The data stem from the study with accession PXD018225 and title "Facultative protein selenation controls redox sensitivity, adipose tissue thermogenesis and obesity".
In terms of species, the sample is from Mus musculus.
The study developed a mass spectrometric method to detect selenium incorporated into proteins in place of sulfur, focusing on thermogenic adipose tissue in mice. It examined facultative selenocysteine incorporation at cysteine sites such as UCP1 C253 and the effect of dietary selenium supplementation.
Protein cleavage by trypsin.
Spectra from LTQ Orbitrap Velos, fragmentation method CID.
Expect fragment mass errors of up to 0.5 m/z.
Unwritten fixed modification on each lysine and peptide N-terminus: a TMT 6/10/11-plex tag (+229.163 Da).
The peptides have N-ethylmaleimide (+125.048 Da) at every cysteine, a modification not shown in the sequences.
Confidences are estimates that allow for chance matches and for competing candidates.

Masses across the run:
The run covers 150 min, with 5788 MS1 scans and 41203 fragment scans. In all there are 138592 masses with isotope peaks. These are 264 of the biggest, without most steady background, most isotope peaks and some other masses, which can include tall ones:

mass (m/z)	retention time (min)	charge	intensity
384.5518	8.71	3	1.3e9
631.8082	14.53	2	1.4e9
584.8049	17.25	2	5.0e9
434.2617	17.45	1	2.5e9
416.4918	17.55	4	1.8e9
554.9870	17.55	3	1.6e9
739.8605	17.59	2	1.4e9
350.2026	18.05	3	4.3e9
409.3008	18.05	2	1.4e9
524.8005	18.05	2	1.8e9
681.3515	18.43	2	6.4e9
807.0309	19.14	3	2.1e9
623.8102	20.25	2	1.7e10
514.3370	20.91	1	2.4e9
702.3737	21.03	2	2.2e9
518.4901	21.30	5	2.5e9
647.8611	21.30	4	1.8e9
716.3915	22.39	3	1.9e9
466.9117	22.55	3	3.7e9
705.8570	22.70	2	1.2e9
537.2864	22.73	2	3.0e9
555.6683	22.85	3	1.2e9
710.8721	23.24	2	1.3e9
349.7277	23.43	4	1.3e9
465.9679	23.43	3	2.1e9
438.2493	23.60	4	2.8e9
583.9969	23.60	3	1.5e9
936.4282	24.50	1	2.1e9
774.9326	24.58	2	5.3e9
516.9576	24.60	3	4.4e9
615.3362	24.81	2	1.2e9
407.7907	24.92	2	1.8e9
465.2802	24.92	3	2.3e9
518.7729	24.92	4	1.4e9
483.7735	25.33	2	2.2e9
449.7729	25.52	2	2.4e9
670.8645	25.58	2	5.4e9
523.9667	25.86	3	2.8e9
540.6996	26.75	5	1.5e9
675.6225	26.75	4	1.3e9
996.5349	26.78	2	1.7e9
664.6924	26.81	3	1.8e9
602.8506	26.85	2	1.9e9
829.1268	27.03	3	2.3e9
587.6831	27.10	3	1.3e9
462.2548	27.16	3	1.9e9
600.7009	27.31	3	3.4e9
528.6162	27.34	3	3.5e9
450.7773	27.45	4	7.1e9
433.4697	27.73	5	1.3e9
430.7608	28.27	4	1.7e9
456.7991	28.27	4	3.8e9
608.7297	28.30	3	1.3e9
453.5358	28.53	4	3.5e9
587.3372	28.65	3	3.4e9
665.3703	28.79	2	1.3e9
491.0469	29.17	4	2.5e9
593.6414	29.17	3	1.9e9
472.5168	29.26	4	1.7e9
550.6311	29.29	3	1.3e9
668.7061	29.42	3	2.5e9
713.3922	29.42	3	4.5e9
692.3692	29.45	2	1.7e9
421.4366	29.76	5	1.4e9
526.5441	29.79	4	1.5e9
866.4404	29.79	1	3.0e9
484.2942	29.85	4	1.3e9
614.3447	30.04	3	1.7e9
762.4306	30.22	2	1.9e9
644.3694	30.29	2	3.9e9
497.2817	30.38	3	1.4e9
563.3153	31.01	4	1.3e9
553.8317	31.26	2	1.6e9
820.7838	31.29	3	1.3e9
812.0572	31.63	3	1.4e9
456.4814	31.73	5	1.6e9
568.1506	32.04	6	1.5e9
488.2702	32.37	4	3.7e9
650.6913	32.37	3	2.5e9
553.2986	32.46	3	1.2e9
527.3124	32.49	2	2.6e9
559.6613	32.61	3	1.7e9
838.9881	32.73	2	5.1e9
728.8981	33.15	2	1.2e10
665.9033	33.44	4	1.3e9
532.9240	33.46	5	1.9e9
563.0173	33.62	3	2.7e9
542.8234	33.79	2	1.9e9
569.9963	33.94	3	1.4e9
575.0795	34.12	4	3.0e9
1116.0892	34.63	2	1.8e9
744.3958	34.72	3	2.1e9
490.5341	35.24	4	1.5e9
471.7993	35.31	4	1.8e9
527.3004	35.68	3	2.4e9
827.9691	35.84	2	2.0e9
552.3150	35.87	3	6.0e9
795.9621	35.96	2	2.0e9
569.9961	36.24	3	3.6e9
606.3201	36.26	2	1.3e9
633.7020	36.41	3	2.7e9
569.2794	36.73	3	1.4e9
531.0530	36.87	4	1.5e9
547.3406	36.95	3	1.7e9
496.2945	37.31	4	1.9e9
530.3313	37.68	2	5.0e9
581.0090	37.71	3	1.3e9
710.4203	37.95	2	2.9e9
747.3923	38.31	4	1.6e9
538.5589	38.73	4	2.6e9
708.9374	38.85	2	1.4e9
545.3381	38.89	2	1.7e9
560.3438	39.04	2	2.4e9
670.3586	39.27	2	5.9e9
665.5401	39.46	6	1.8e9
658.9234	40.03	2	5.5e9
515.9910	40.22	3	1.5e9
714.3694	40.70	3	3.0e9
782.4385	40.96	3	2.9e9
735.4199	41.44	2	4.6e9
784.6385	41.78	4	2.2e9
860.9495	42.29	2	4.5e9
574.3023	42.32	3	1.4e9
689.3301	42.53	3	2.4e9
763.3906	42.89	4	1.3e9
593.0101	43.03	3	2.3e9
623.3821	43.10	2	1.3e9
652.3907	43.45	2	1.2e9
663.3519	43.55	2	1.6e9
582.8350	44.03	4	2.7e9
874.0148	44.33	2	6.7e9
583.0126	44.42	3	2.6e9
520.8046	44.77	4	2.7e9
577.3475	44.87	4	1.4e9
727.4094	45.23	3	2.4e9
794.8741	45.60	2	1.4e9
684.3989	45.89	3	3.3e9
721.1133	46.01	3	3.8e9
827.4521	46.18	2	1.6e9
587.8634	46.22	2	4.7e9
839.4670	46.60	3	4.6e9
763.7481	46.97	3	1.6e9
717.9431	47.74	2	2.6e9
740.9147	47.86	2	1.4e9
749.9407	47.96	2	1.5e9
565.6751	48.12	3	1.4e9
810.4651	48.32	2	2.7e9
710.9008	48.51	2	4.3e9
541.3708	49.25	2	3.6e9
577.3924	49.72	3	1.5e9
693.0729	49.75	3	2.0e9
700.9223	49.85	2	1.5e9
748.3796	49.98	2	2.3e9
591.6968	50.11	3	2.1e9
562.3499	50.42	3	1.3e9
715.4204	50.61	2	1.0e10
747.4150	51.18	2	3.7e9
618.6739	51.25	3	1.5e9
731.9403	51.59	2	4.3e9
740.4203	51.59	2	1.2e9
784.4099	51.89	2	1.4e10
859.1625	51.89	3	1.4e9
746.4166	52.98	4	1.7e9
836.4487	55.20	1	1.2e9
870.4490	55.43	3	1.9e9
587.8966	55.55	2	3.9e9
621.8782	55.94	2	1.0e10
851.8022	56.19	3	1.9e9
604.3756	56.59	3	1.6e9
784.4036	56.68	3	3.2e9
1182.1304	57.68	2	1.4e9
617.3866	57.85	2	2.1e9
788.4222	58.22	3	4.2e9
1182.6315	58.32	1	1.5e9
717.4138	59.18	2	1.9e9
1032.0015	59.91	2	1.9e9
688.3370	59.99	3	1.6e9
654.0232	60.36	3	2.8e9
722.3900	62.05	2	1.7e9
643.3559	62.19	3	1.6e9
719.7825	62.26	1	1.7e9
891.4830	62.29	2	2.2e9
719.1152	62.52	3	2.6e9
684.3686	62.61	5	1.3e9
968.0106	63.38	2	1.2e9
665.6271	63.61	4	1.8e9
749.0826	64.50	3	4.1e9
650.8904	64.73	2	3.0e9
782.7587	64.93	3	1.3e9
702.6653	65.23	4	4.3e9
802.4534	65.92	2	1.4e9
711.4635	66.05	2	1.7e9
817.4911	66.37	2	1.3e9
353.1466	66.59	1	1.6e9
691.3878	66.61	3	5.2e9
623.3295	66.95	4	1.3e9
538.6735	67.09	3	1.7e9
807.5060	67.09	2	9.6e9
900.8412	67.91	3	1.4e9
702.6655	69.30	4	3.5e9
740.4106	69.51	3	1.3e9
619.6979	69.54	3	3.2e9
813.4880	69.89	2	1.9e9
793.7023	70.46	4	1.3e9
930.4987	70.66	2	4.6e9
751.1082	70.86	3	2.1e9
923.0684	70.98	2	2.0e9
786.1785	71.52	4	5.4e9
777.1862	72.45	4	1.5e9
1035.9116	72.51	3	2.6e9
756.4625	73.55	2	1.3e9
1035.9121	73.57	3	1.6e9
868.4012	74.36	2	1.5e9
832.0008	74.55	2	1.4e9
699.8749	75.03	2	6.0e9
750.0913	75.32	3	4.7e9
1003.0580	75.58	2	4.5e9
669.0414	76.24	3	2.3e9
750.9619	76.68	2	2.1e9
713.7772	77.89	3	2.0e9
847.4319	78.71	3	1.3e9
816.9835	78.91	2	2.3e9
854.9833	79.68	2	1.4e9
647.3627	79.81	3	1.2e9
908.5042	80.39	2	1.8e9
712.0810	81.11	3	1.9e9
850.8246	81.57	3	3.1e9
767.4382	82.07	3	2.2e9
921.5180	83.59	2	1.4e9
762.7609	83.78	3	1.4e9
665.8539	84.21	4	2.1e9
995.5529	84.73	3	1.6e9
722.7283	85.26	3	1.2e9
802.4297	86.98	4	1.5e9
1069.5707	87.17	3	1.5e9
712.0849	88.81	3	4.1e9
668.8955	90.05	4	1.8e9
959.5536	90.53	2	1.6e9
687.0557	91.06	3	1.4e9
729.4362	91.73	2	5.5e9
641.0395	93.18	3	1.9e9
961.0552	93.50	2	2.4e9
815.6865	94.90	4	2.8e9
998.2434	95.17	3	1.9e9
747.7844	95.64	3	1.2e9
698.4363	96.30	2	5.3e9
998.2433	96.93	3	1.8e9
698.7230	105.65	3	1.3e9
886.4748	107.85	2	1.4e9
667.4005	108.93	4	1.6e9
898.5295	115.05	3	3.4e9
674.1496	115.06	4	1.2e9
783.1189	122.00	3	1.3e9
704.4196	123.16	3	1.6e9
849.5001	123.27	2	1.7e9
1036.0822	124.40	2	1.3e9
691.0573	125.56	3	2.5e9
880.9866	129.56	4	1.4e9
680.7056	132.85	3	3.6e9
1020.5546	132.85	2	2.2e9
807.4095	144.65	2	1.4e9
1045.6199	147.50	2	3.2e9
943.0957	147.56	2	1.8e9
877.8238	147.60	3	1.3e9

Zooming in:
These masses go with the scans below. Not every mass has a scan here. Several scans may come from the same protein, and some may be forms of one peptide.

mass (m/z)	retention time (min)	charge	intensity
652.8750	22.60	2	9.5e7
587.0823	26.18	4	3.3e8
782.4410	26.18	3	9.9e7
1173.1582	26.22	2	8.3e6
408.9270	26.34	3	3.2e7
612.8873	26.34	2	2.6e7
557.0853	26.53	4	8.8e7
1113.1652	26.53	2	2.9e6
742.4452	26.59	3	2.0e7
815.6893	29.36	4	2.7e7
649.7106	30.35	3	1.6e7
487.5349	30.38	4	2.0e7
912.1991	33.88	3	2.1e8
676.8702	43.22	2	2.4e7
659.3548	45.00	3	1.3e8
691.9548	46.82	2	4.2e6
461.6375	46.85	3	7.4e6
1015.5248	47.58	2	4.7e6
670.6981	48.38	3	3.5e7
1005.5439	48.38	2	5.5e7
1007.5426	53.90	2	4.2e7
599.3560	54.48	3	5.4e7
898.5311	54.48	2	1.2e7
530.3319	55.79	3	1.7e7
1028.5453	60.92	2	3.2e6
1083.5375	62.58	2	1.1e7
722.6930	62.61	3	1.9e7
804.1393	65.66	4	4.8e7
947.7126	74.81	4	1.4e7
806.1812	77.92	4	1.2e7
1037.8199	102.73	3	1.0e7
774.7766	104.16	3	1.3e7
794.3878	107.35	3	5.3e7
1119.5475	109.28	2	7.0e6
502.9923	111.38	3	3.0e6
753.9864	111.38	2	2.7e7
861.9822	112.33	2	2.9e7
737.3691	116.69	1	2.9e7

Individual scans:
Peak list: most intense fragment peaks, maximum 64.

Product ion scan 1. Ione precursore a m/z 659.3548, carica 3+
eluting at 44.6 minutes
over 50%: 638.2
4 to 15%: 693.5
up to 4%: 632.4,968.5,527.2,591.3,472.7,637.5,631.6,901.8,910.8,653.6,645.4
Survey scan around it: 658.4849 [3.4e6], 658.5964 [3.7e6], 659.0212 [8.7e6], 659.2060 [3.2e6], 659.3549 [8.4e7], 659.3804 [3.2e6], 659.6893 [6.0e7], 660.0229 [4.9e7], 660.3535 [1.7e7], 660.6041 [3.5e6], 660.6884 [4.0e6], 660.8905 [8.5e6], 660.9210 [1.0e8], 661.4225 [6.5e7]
Matches:
* M[+15.9949]VDNFRPLQPLMNR (0.60)
Fragment assignments: [(693.5, "y11++"), (968.5, "y8")]

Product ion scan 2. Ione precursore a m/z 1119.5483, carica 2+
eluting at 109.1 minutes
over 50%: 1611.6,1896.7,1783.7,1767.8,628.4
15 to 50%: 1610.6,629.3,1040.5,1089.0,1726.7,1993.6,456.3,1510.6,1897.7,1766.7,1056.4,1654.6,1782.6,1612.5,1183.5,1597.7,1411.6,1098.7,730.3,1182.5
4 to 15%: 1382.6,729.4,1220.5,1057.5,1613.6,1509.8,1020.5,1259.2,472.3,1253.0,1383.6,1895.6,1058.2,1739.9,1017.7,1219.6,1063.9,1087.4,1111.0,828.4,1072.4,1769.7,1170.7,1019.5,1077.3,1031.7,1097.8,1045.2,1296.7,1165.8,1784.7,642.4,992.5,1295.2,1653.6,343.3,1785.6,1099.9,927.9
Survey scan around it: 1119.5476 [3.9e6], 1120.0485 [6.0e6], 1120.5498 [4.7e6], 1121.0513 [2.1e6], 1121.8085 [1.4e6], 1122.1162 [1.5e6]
Matches:
* ILGDCYYCVSGLPEAR (0.99)
Fragment assignments: [(343.3, "b1"), (456.3, "b2"), (472.3, "y4"), (628.4, "b4"), (642.4, "y6"), (729.4, "y7"), (828.4, "y8"), (1019.5, "b6"), (1056.4, "y9"), (1057.5, "y9 isotope"), (1182.5, "b7"), (1219.6, "y10"), (1382.6, "y11"), (1383.6, "y11 isotope"), (1610.6, "y12"), (1653.6, "b11"), (1766.7, "b12"), (1782.6, "y14"), (1895.6, "y15")]

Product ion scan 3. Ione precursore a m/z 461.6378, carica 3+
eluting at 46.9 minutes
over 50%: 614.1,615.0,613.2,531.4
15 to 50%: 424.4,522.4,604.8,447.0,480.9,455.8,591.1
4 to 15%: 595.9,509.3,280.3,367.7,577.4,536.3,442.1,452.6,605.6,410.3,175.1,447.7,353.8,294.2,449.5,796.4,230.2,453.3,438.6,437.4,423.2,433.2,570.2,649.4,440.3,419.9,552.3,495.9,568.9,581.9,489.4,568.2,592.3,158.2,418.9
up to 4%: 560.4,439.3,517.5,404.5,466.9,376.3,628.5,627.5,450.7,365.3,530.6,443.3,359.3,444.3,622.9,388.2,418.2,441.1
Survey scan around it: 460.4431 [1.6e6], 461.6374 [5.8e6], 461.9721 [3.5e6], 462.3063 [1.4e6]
Matches:
* KFLLTFR (0.99)
Fragment assignments: [(175.1, "y1"), (294.2, "b1++"), (367.7, "b2++"), (423.2, "y3"), (424.4, "b3++"), (455.8, "precursor-H2O+++"), (480.9, "b4++"), (522.4, "b5-H2O++"), (531.4, "b5++"), (536.3, "y4"), (595.9, "b6-H2O++"), (604.8, "b6++"), (649.4, "y5"), (796.4, "y6")]

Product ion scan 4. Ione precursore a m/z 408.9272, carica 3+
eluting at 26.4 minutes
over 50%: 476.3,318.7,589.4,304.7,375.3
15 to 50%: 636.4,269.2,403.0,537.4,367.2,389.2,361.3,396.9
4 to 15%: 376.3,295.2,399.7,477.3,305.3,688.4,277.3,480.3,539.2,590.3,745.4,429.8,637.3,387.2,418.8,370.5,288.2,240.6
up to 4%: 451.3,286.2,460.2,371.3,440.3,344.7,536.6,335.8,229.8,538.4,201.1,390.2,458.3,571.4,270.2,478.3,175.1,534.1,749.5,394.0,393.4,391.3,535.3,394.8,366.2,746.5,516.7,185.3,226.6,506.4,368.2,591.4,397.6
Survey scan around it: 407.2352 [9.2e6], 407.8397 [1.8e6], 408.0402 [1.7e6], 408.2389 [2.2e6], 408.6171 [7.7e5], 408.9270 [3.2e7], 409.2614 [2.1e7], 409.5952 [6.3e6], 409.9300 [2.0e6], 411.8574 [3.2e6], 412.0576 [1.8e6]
Matches:
* HLGVLSTLR (0.99)
Fragment assignments: [(269.2, "b3++"), (288.2, "y2"), (295.2, "y5++"), (318.7, "b4++"), (344.7, "y6++"), (367.2, "b1"), (368.2, "b1 isotope"), (375.3, "b5++"), (389.2, "y3"), (390.2, "y3 isotope"), (403.0, "precursor-H2O+++"), (418.8, "b6++"), (429.8, "y8++"), (476.3, "y4"), (477.3, "y4 isotope"), (480.3, "b2"), (537.4, "b3"), (538.4, "b3 isotope"), (589.4, "y5"), (590.3, "y5 isotope"), (636.4, "b4"), (637.3, "b4 isotope"), (688.4, "y6"), (745.4, "y7"), (746.5, "y7 isotope"), (749.5, "b5")]

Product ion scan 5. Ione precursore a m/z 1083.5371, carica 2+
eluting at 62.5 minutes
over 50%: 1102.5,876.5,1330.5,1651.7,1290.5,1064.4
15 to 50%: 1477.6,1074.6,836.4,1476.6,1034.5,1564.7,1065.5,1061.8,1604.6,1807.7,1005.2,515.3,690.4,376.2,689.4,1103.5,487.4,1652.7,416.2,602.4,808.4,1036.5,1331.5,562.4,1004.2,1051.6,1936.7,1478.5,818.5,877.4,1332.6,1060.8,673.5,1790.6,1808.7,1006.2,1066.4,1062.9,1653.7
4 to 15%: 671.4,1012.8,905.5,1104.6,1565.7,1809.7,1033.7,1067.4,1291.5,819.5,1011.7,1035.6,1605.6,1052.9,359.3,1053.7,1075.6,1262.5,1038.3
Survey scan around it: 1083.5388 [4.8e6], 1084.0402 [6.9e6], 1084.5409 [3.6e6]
Matches:
* EGVSSFCPEGEQWK (0.99)
Fragment assignments: [(359.3, "b1 or y1-NH3"), (376.2, "y1"), (416.2, "b2"), (487.4, "a3"), (515.3, "b3"), (562.4, "y2"), (602.4, "b4"), (671.4, "b5-H2O"), (689.4, "b5"), (690.4, "y3"), (808.4, "a6"), (818.5, "b6-H2O"), (836.4, "b6"), (876.5, "y5"), (877.4, "y5 isotope"), (1036.5, "a7"), (1064.4, "b7"), (1065.5, "b7 isotope"), (1074.6, "precursor-H2O++"), (1102.5, "y7"), (1103.5, "y7 isotope"), (1262.5, "a9"), (1290.5, "b9"), (1291.5, "b9 isotope"), (1330.5, "y8"), (1331.5, "y8 isotope"), (1476.6, "b11"), (1477.6, "y9"), (1478.5, "y9 isotope"), (1564.7, "y10"), (1565.7, "y10 isotope"), (1604.6, "b12"), (1605.6, "b12 isotope"), (1651.7, "y11"), (1652.7, "y11 isotope"), (1807.7, "y13"), (1808.7, "y13 isotope")]

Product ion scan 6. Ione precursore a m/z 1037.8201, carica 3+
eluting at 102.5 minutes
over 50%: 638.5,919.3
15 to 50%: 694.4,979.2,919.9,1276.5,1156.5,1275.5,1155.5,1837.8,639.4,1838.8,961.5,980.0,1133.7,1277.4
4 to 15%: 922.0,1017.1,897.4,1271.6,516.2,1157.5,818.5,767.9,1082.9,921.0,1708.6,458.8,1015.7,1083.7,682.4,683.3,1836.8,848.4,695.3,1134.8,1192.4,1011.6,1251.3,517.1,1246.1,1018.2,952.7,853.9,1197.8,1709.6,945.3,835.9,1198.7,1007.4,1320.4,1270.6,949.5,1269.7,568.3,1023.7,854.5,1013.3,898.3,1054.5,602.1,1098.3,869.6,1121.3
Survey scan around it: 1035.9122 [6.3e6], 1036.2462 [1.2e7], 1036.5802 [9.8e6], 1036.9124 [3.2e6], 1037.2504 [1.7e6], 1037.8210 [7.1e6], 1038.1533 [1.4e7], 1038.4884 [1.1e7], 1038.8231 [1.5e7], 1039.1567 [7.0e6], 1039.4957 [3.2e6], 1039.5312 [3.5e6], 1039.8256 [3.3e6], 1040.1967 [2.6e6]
Matches:
* WRGGDDDEDPPLSGDDPLAGGFGFSFR (0.90)
Fragment assignments: [(458.8, "b6++"), (516.2, "b7++"), (638.5, "b9++"), (919.3, "y18++"), (945.3, "y9"), (979.2, "b16++"), (1155.5, "y11"), (1156.5, "y22++"), (1269.7, "b23-H2O++"), (1275.5, "b9"), (1708.6, "b14-H2O"), (1709.6, "b14-H2O isotope"), (1836.8, "y18")]

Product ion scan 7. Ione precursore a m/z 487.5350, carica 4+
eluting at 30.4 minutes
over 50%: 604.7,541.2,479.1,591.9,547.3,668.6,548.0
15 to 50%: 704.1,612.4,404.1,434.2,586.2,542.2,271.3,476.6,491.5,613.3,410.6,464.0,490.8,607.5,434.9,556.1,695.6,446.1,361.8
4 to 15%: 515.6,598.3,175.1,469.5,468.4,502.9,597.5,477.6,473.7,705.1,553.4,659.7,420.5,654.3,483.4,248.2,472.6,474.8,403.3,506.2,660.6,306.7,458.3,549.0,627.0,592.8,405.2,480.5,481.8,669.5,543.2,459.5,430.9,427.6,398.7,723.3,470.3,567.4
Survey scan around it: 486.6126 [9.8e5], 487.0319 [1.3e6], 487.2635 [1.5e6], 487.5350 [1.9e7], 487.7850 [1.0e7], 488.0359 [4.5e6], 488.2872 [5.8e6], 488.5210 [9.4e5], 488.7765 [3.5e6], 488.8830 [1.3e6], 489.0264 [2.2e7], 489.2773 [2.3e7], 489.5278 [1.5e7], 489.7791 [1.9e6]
Matches:
* RVPLTALLNQAHNDR (0.99)
Fragment assignments: [(175.1, "y1"), (271.3, "y4++"), (306.7, "y5++"), (404.1, "y3"), (405.2, "y3 isotope"), (468.4, "b2-NH3"), (483.4, "precursor-H2O++++"), (490.8, "b7++"), (541.2, "y4"), (542.2, "y4 isotope"), (547.3, "b8++"), (591.9, "b14+++"), (604.7, "b9++"), (612.4, "y5"), (613.3, "y5 isotope"), (627.0, "y11++"), (668.6, "b10++"), (704.1, "b11++")]

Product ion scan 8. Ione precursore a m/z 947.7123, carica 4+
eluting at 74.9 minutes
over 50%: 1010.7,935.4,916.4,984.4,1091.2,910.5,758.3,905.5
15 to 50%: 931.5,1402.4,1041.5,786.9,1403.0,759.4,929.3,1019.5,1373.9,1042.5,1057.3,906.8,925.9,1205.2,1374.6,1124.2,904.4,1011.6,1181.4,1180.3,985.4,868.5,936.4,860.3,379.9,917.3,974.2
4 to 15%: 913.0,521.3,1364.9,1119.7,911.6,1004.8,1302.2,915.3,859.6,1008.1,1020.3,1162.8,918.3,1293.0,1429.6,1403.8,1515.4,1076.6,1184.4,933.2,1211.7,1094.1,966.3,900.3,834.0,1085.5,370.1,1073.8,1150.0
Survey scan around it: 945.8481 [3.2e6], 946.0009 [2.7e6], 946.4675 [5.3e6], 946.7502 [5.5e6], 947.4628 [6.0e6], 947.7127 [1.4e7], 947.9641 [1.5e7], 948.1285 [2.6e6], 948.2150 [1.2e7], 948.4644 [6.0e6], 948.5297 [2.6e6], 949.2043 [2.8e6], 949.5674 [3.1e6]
Matches:
* MQPPDWLSHSSSSTVEIESTSSSIMFSDEK (0.40)
Fragment assignments: [(935.4, "b15++"), (984.4, "b6"), (1302.2, "b22++"), (1402.4, "b24++"), (1403.0, "y24++")]

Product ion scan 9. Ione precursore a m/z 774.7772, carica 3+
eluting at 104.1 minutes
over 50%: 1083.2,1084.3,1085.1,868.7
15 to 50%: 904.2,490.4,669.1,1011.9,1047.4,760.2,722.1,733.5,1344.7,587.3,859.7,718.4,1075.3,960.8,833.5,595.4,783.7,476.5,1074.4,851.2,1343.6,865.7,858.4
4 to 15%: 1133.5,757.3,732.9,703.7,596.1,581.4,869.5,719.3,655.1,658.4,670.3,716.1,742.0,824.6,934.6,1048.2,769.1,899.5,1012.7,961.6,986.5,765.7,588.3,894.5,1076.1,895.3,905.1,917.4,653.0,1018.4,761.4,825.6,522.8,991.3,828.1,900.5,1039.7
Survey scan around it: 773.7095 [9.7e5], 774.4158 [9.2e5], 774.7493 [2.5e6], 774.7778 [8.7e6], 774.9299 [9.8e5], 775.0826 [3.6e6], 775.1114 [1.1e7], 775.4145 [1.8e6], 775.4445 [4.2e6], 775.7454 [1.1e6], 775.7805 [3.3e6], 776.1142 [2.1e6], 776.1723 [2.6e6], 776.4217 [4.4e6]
Matches:
* ASFSKPLFQTVAAICR (0.99)
Fragment assignments: [(490.4, "b5++"), (587.3, "y4"), (588.3, "y4 isotope"), (595.4, "b7++"), (658.4, "y5"), (669.1, "b8++"), (732.9, "b9++"), (757.3, "y6"), (783.7, "b10++"), (851.2, "y12++"), (858.4, "y7"), (859.7, "b12-H2O++"), (868.7, "b12++"), (894.5, "y13++"), (904.2, "b13++"), (960.8, "b14++"), (986.5, "y8"), (1011.9, "y15++"), (1133.5, "y9"), (1343.6, "y11")]

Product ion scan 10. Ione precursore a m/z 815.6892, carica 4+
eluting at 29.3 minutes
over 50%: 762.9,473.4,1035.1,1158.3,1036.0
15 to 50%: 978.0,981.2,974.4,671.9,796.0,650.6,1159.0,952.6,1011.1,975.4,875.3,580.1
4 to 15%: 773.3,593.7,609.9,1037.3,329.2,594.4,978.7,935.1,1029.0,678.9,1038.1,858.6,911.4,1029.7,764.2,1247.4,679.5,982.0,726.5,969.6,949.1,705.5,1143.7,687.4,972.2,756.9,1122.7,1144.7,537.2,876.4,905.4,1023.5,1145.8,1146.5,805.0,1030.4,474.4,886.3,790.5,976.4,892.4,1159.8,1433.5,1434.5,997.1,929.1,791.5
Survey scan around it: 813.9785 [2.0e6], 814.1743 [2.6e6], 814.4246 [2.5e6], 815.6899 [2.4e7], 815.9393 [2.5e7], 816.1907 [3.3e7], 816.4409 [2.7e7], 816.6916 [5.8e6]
Matches:
* GEKGDAGLLGP[+15.9949]KGETGDVGMTGAEGPR (0.70)
* GEKGDAGLLGPKGETGDVGM[+15.9949]TGAEGPR (0.30)
Fragment assignments, assuming the first: [(329.2, "y3"), (473.4, "b5++"), (537.2, "b7++"), (593.7, "b8++"), (650.6, "b9++"), (671.9, "b14+++"), (678.9, "b10++"), (687.4, "y7"), (705.5, "b15+++"), (762.9, "b17+++"), (773.3, "b3"), (796.0, "b18+++"), (875.3, "y9"), (876.4, "y9 isotope"), (892.4, "b21+++"), (911.4, "b22+++"), (935.1, "b23+++"), (949.1, "y25+++"), (952.6, "y17++"), (974.4, "y10"), (975.4, "y10 isotope"), (978.0, "b24+++"), (981.2, "y18++"), (997.1, "b25+++"), (1037.3, "y19++"), (1122.7, "y21++"), (1143.7, "b17++"), (1146.5, "y12"), (1158.3, "y22++"), (1247.4, "y13"), (1433.5, "y15"), (1434.5, "y15 isotope")]

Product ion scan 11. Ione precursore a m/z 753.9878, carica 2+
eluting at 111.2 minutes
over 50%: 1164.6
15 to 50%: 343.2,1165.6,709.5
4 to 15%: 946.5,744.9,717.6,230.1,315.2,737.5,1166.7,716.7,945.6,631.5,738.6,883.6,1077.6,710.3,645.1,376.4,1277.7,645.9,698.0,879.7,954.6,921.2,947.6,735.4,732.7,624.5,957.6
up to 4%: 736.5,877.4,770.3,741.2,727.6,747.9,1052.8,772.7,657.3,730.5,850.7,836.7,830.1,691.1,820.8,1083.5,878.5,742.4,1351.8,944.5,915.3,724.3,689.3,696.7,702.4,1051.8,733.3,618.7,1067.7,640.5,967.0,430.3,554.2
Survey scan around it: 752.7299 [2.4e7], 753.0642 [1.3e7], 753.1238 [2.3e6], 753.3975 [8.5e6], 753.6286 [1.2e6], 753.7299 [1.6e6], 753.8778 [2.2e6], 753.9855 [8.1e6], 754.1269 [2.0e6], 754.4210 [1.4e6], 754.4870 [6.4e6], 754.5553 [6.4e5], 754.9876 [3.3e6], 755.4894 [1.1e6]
Matches:
* LPIAILNIGPTR (0.99)
Fragment assignments: [(315.2, "a1"), (343.2, "b1"), (430.3, "y4"), (624.5, "b4"), (657.3, "y6"), (709.5, "a5"), (737.5, "b5"), (744.9, "precursor-H2O++"), (850.7, "b6"), (883.6, "y8"), (946.5, "b7-H2O"), (954.6, "y9"), (1067.7, "y10"), (1077.6, "b8"), (1164.6, "y11"), (1165.6, "y11 isotope")]

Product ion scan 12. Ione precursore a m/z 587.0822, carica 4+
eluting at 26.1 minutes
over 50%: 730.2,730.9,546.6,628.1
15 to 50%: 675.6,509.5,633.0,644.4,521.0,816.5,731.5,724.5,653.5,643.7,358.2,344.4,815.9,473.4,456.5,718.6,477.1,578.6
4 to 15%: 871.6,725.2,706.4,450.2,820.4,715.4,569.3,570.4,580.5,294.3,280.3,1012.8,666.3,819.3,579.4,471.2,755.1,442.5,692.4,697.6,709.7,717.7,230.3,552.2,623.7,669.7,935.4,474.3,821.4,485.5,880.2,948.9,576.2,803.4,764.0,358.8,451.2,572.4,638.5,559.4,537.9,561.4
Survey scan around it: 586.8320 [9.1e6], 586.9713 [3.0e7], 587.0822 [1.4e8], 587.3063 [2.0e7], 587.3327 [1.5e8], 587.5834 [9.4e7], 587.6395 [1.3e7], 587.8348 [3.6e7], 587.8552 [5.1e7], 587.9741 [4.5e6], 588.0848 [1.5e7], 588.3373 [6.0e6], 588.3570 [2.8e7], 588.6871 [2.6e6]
Matches:
* KQPVEVDRDQLEQFR (0.99)
Fragment assignments: [(294.3, "b1++"), (358.2, "b2++"), (450.2, "y3"), (451.2, "y3 isotope"), (456.5, "b4++"), (471.2, "b8+++"), (509.5, "b9+++"), (521.0, "b5++"), (546.6, "y8++"), (552.2, "b10+++"), (559.4, "a1"), (561.4, "y4-H2O"), (628.1, "b7++"), (633.0, "b12+++"), (653.5, "y10++"), (675.6, "b13+++"), (692.4, "y5"), (706.4, "b8++"), (715.4, "b2"), (717.7, "y11++"), (724.5, "b14+++"), (803.4, "y6-NH3"), (815.9, "y13++"), (820.4, "y6"), (821.4, "y6 isotope"), (880.2, "y14++"), (935.4, "y7"), (948.9, "b12++"), (1012.8, "b13++")]

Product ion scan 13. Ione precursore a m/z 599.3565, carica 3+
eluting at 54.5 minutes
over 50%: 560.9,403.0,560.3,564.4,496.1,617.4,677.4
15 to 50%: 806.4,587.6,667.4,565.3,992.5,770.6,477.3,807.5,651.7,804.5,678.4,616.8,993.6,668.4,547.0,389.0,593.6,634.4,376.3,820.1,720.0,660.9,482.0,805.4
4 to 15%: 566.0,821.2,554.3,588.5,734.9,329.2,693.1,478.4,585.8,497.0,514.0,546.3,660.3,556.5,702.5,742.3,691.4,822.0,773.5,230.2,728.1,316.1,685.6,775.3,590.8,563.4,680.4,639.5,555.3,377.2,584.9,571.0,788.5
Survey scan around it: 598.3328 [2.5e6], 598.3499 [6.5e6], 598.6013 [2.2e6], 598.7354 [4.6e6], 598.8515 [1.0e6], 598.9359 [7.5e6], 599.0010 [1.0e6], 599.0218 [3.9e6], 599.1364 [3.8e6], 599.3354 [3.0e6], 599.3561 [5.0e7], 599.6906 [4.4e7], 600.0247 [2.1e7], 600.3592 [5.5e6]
Matches:
* VPQIHWELSTK (0.99)
Fragment assignments: [(329.2, "b1"), (376.3, "y1"), (377.2, "y1 isotope"), (403.0, "b5++"), (477.3, "y2"), (478.4, "y2 isotope"), (496.1, "b6++"), (546.3, "y3-H2O"), (554.3, "b3"), (555.3, "b3 isotope"), (560.3, "b7++"), (564.4, "y3"), (593.6, "precursor-H2O+++"), (616.8, "b8++"), (667.4, "b4"), (668.4, "b4 isotope"), (677.4, "y4"), (678.4, "y4 isotope"), (788.5, "y5-H2O"), (804.5, "b5"), (805.4, "b5 isotope"), (806.4, "y5"), (807.5, "y5 isotope"), (992.5, "y6"), (993.6, "y6 isotope")]

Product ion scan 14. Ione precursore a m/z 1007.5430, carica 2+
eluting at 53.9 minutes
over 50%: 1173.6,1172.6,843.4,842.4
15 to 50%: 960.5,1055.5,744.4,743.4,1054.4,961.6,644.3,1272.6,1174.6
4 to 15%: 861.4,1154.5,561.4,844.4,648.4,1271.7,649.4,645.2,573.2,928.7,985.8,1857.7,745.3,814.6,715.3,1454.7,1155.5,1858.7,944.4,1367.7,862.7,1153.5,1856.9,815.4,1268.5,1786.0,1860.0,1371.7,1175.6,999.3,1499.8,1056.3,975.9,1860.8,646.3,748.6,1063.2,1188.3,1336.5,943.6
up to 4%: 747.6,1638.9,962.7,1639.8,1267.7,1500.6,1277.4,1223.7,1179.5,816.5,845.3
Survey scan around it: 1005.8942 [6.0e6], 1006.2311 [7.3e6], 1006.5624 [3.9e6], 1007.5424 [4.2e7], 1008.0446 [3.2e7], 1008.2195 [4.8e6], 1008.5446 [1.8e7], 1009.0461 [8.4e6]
Matches:
* GCEVVPDVNVSGQK (0.99)
Fragment assignments: [(561.4, "y3"), (644.3, "b3"), (645.2, "b3 isotope"), (648.4, "y4"), (715.3, "a4"), (743.4, "b4"), (747.6, "y5"), (842.4, "b5"), (843.4, "y6-H2O"), (844.4, "y6-H2O isotope"), (861.4, "y6"), (943.6, "y7-NH3"), (960.5, "y7"), (961.6, "y7 isotope"), (1054.4, "b7"), (1153.5, "b8"), (1154.5, "y9-H2O"), (1172.6, "y9"), (1267.7, "b9"), (1271.7, "y10"), (1499.8, "y12"), (1500.6, "y12 isotope"), (1638.9, "b13"), (1639.8, "b13 isotope")]

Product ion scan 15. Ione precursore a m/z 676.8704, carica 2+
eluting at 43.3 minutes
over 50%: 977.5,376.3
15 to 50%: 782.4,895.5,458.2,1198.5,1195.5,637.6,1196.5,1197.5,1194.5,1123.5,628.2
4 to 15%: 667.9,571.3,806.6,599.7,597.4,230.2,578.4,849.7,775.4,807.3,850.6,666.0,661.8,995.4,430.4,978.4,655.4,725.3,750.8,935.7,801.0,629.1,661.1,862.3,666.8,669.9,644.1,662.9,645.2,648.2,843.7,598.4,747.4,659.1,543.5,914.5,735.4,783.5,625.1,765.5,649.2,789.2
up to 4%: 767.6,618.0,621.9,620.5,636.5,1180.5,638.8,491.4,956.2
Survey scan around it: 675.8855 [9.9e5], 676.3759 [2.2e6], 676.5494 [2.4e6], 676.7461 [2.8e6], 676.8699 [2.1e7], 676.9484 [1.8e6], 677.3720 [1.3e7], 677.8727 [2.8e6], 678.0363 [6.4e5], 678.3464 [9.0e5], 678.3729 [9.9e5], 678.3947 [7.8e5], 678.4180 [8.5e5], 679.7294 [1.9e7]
Matches:
* CLGFSDK (0.99)
Fragment assignments: [(376.3, "y1"), (430.4, "a1"), (458.2, "b1"), (491.4, "y2"), (571.3, "b2"), (578.4, "y3"), (628.2, "b3"), (629.1, "b3 isotope"), (667.9, "precursor-H2O++"), (725.3, "y4"), (747.4, "a4"), (765.5, "y5-NH3"), (775.4, "b4"), (782.4, "y5"), (783.5, "y5 isotope"), (862.3, "b5"), (895.5, "y6"), (977.5, "b6"), (978.4, "b6 isotope")]

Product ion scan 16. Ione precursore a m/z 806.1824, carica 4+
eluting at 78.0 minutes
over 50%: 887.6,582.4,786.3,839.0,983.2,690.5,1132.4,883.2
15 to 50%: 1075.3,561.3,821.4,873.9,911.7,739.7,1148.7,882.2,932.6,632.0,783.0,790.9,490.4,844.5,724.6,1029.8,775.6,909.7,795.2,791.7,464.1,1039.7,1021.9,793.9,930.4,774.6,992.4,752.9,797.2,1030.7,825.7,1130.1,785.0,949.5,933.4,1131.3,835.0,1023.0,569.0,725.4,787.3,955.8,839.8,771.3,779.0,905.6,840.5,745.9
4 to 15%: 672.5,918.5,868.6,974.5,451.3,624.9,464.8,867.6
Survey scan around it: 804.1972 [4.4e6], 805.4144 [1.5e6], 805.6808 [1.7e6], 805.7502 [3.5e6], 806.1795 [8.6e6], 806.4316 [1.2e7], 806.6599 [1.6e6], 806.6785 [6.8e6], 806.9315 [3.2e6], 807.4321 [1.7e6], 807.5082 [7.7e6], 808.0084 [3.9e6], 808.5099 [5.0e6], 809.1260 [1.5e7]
Matches:
* KWQFDVWSNDVTLANHMEAGGK with an M+1 precursor (0.98)
Fragment assignments: [(451.3, "b3++"), (490.4, "y3"), (561.3, "y4"), (582.4, "b5++"), (632.0, "b6++"), (690.5, "y5"), (786.3, "y13++"), (821.4, "y6"), (825.7, "b9++"), (883.2, "b10++"), (932.6, "b11++"), (983.2, "b12++"), (1029.8, "y17++"), (1039.7, "b13++"), (1075.3, "b14++"), (1132.4, "b15++")]

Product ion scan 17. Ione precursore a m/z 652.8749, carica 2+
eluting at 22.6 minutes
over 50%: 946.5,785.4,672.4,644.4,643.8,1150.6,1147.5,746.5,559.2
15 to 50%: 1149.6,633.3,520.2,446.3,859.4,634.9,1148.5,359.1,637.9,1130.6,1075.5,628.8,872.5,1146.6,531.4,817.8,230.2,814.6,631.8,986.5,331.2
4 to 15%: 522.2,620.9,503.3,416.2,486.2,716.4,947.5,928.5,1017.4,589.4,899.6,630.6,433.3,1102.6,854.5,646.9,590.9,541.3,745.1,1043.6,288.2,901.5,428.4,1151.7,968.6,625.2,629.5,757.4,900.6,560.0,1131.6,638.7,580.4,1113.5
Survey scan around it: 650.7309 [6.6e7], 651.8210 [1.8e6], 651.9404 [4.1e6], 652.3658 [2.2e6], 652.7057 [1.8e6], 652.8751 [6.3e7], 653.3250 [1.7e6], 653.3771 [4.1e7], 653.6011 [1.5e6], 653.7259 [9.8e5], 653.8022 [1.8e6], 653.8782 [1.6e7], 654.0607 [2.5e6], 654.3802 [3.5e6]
Matches:
* ESILISNGSR (0.99)
Fragment assignments: [(331.2, "a1"), (359.1, "b1"), (416.2, "y4-NH3"), (433.3, "y4"), (446.3, "b2"), (520.2, "y5"), (531.4, "a3"), (541.3, "b3-H2O"), (559.2, "b3"), (633.3, "y6"), (643.8, "precursor-H2O++"), (672.4, "b4"), (746.5, "y7"), (757.4, "a5"), (785.4, "b5"), (854.5, "b6-H2O"), (859.4, "y8"), (872.5, "b6"), (928.5, "y9-H2O"), (946.5, "y9"), (947.5, "y9 isotope"), (968.6, "b7-H2O"), (986.5, "b7"), (1043.6, "b8"), (1102.6, "a9"), (1113.5, "b9-NH3"), (1130.6, "b9"), (1131.6, "b9 isotope")]

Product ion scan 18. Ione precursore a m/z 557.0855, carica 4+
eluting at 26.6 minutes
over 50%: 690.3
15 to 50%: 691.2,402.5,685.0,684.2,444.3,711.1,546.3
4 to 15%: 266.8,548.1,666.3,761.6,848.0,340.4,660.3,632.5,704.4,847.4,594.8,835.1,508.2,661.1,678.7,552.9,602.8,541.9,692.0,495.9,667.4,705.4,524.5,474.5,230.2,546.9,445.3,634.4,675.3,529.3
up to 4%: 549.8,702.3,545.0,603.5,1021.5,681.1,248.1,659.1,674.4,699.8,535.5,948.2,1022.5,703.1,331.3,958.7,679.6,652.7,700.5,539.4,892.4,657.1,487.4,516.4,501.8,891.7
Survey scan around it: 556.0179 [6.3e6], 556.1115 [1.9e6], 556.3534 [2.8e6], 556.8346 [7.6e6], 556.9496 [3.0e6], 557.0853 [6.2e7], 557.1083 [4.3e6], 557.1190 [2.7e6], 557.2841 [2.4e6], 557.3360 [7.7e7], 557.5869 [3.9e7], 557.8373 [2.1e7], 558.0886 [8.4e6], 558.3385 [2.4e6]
Matches:
* TLLFTSEGEKEKR (0.99)
Fragment assignments: [(266.8, "y2++"), (402.5, "y6+++"), (444.3, "b2"), (445.3, "b2 isotope"), (529.3, "a3"), (632.5, "y12+++"), (704.4, "b4"), (705.4, "b4 isotope"), (711.1, "y8++"), (761.6, "y9++"), (835.1, "y10++"), (892.4, "b6"), (948.2, "y12++"), (1021.5, "b7"), (1022.5, "b7 isotope")]

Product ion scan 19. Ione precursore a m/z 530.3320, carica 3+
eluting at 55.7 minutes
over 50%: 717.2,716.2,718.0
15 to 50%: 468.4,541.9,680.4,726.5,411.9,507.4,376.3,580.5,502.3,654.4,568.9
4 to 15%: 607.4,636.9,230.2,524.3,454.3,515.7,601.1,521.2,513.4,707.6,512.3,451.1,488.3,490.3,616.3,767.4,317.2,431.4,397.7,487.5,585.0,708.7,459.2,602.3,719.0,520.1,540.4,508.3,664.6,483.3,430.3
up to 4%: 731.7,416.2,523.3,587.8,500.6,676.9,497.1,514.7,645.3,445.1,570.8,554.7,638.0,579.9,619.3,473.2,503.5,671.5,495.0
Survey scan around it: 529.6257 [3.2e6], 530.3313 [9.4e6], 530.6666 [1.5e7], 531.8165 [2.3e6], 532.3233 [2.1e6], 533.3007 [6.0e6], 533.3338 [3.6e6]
Matches: no peptide assigned

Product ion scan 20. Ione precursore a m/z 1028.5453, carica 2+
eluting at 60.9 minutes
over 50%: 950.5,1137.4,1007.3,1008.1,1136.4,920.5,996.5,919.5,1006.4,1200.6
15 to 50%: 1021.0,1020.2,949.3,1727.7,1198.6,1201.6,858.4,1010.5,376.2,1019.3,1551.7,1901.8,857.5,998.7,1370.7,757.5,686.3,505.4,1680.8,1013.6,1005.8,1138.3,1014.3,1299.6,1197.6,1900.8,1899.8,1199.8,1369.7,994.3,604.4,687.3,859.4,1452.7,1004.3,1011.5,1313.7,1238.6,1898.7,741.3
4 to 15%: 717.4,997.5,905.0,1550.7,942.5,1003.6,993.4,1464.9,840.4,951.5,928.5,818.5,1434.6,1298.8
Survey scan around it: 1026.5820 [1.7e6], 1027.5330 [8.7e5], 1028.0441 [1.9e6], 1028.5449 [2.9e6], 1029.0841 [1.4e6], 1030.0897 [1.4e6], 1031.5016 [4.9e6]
Matches:
* VCEATYDTTLVEK with an M+1 precursor (0.99)
Fragment assignments: [(376.2, "y1"), (505.4, "y2"), (604.4, "y3"), (686.3, "b3"), (717.4, "y4"), (757.5, "b4"), (818.5, "y5"), (840.4, "b5-H2O"), (858.4, "b5"), (859.4, "b5 isotope"), (919.5, "y6"), (993.4, "a6"), (1019.3, "precursor-H2O++"), (1136.4, "b7"), (1197.6, "y8"), (1298.8, "y9"), (1369.7, "y10"), (1550.7, "b11")]

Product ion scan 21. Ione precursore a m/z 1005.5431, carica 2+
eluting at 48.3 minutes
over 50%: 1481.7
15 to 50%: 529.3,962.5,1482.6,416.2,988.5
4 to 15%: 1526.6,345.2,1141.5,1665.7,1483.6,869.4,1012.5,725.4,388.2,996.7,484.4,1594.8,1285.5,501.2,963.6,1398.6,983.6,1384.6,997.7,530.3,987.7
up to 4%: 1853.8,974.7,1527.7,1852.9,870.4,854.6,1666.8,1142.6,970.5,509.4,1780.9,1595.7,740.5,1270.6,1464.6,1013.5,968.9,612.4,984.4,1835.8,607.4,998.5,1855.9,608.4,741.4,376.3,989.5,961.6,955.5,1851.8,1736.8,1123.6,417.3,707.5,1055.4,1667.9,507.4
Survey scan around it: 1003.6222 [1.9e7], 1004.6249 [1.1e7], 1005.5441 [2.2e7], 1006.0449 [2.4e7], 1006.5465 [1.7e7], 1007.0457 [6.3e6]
Matches:
* DALPNEEGTELQPIVR (0.99)
Fragment assignments: [(345.2, "b1"), (388.2, "a2"), (416.2, "b2"), (417.3, "b2 isotope"), (484.4, "y4"), (501.2, "a3"), (529.3, "b3"), (530.3, "b3 isotope"), (612.4, "y5"), (707.5, "y6-H2O"), (725.4, "y6"), (740.5, "b5"), (854.6, "y7"), (869.4, "b6"), (870.4, "b6 isotope"), (955.5, "y8"), (970.5, "a7"), (996.7, "precursor-H2O++"), (1012.5, "y9"), (1013.5, "y9 isotope"), (1055.4, "b8"), (1123.6, "y10-H2O"), (1141.5, "y10"), (1142.6, "y10 isotope"), (1270.6, "y11"), (1285.5, "b10"), (1384.6, "y12"), (1398.6, "b11"), (1464.6, "y13-NH3"), (1481.7, "y13"), (1482.6, "y13 isotope"), (1526.6, "b12"), (1527.7, "b12 isotope"), (1594.8, "y14"), (1665.7, "y15"), (1666.8, "y15 isotope"), (1736.8, "b14"), (1835.8, "b15")]

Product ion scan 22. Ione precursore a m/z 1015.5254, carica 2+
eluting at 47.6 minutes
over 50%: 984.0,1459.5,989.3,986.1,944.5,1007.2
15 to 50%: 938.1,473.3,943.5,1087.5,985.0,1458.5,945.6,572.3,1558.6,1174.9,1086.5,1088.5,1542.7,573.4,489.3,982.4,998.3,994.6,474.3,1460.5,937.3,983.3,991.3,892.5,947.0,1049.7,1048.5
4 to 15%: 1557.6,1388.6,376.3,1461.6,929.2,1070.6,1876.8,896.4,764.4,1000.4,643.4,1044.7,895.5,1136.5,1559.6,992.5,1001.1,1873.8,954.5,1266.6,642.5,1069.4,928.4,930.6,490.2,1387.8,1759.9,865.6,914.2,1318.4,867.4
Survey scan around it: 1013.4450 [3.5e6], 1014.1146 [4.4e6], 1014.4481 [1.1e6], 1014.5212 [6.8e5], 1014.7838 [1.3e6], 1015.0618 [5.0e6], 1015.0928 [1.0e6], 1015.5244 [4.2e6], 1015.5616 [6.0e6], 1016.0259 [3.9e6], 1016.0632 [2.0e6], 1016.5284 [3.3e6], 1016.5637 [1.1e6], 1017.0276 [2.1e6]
Matches:
* SGDFQMSPYTDVPK (0.90)
Fragment assignments: [(376.3, "y1"), (473.3, "y2"), (474.3, "y2 isotope"), (489.3, "b3"), (490.2, "b3 isotope"), (572.3, "y3"), (764.4, "b5"), (867.4, "a6"), (895.5, "b6"), (982.4, "b7"), (1048.5, "y7"), (1266.6, "y9"), (1458.5, "b11"), (1557.6, "b12")]

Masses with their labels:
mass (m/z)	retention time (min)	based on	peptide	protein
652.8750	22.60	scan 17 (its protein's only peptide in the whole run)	ESILISNGSR	Tmem120b (rests on one peptide)
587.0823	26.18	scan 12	KQPVEVDRDQLEQFR	Ca5b
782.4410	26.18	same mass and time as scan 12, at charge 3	KQPVEVDRDQLEQFR	Ca5b
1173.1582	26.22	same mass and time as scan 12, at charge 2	KQPVEVDRDQLEQFR	Ca5b
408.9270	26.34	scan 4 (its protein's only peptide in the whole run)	HLGVLSTLR	Slc25a16 (rests on one peptide)
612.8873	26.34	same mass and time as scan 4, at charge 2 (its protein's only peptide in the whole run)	HLGVLSTLR	Slc25a16 (rests on one peptide)
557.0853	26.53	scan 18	TLLFTSEGEKEKR	Ca5b
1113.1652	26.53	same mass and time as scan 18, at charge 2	TLLFTSEGEKEKR	Ca5b
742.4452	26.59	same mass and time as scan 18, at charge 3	TLLFTSEGEKEKR	Ca5b
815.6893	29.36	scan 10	GEKGDAGLLGP[+15.9949]KGETGDVGMTGAEGPR (site uncertain)	Adipoq
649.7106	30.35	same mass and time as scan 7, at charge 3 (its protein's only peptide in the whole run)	RVPLTALLNQAHNDR	Triobp (rests on one peptide)
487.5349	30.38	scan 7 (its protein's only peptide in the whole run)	RVPLTALLNQAHNDR	Triobp (rests on one peptide)
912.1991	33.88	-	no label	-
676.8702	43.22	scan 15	CLGFSDK	Cad
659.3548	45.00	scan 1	M[+15.9949]VDNFRPLQPLMNR (uncertain)	Ca5b, if the peptide is right
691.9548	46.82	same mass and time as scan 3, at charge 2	KFLLTFR	Adcy5
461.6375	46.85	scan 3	KFLLTFR	Adcy5
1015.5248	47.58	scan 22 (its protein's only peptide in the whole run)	SGDFQMSPYTDVPK	Heg1 (rests on one peptide)
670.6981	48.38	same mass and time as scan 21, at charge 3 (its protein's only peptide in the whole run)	DALPNEEGTELQPIVR	Slc44a3 (rests on one peptide)
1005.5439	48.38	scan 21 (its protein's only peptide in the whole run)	DALPNEEGTELQPIVR	Slc44a3 (rests on one peptide)
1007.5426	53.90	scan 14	GCEVVPDVNVSGQK	Fermt3
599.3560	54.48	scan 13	VPQIHWELSTK	Adck1
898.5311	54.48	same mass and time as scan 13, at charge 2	VPQIHWELSTK	Adck1
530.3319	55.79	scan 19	no label	-
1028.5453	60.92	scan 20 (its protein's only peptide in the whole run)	VCEATYDTTLVEK with an M+1 precursor	Ptp4a1 (rests on one peptide)
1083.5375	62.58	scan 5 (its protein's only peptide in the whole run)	EGVSSFCPEGEQWK	Tecpr2 (rests on one peptide)
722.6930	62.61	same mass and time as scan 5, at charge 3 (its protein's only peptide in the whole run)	EGVSSFCPEGEQWK	Tecpr2 (rests on one peptide)
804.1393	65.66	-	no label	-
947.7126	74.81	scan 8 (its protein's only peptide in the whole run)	MQPPDWLSHSSSSTVEIESTSSSIMFSDEK (only a guess)	Ccdc168, if the peptide is right (rests on one peptide)
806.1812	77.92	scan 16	KWQFDVWSNDVTLANHMEAGGK with an M+1 precursor	Adcy5
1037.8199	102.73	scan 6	WRGGDDDEDPPLSGDDPLAGGFGFSFR	Adcy5
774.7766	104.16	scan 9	ASFSKPLFQTVAAICR	Fermt3
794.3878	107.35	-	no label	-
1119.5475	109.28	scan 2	ILGDCYYCVSGLPEAR	Adcy5 (or a close relative)
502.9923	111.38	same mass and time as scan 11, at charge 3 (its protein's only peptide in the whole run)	LPIAILNIGPTR	Sirt4 (rests on one peptide)
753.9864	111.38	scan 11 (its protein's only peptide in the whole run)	LPIAILNIGPTR	Sirt4 (rests on one peptide)
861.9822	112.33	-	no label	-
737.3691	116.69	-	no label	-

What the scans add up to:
- Scans 2, 3, 6 and 16: 4 peptides of Adenylate cyclase type 5 (Adcy5, P84309). These scans cover residues 73-99, 516-531, 580-601 and 740-746 of its 1262 residues. 1 of the peptides could also come from a close relative.
- Scans 9 and 14: 2 peptides of Fermitin family homolog 3 (Fermt3, Q8K1B8). These scans cover residues 114-129 and 402-415 of its 665 residues.
- Scans 12 and 18: 2 peptides of Carbonic anhydrase 5B, mitochondrial (Ca5b, Q9QZA0). These scans cover residues 249-276 of its 317 residues. Scan 1 may belong here too.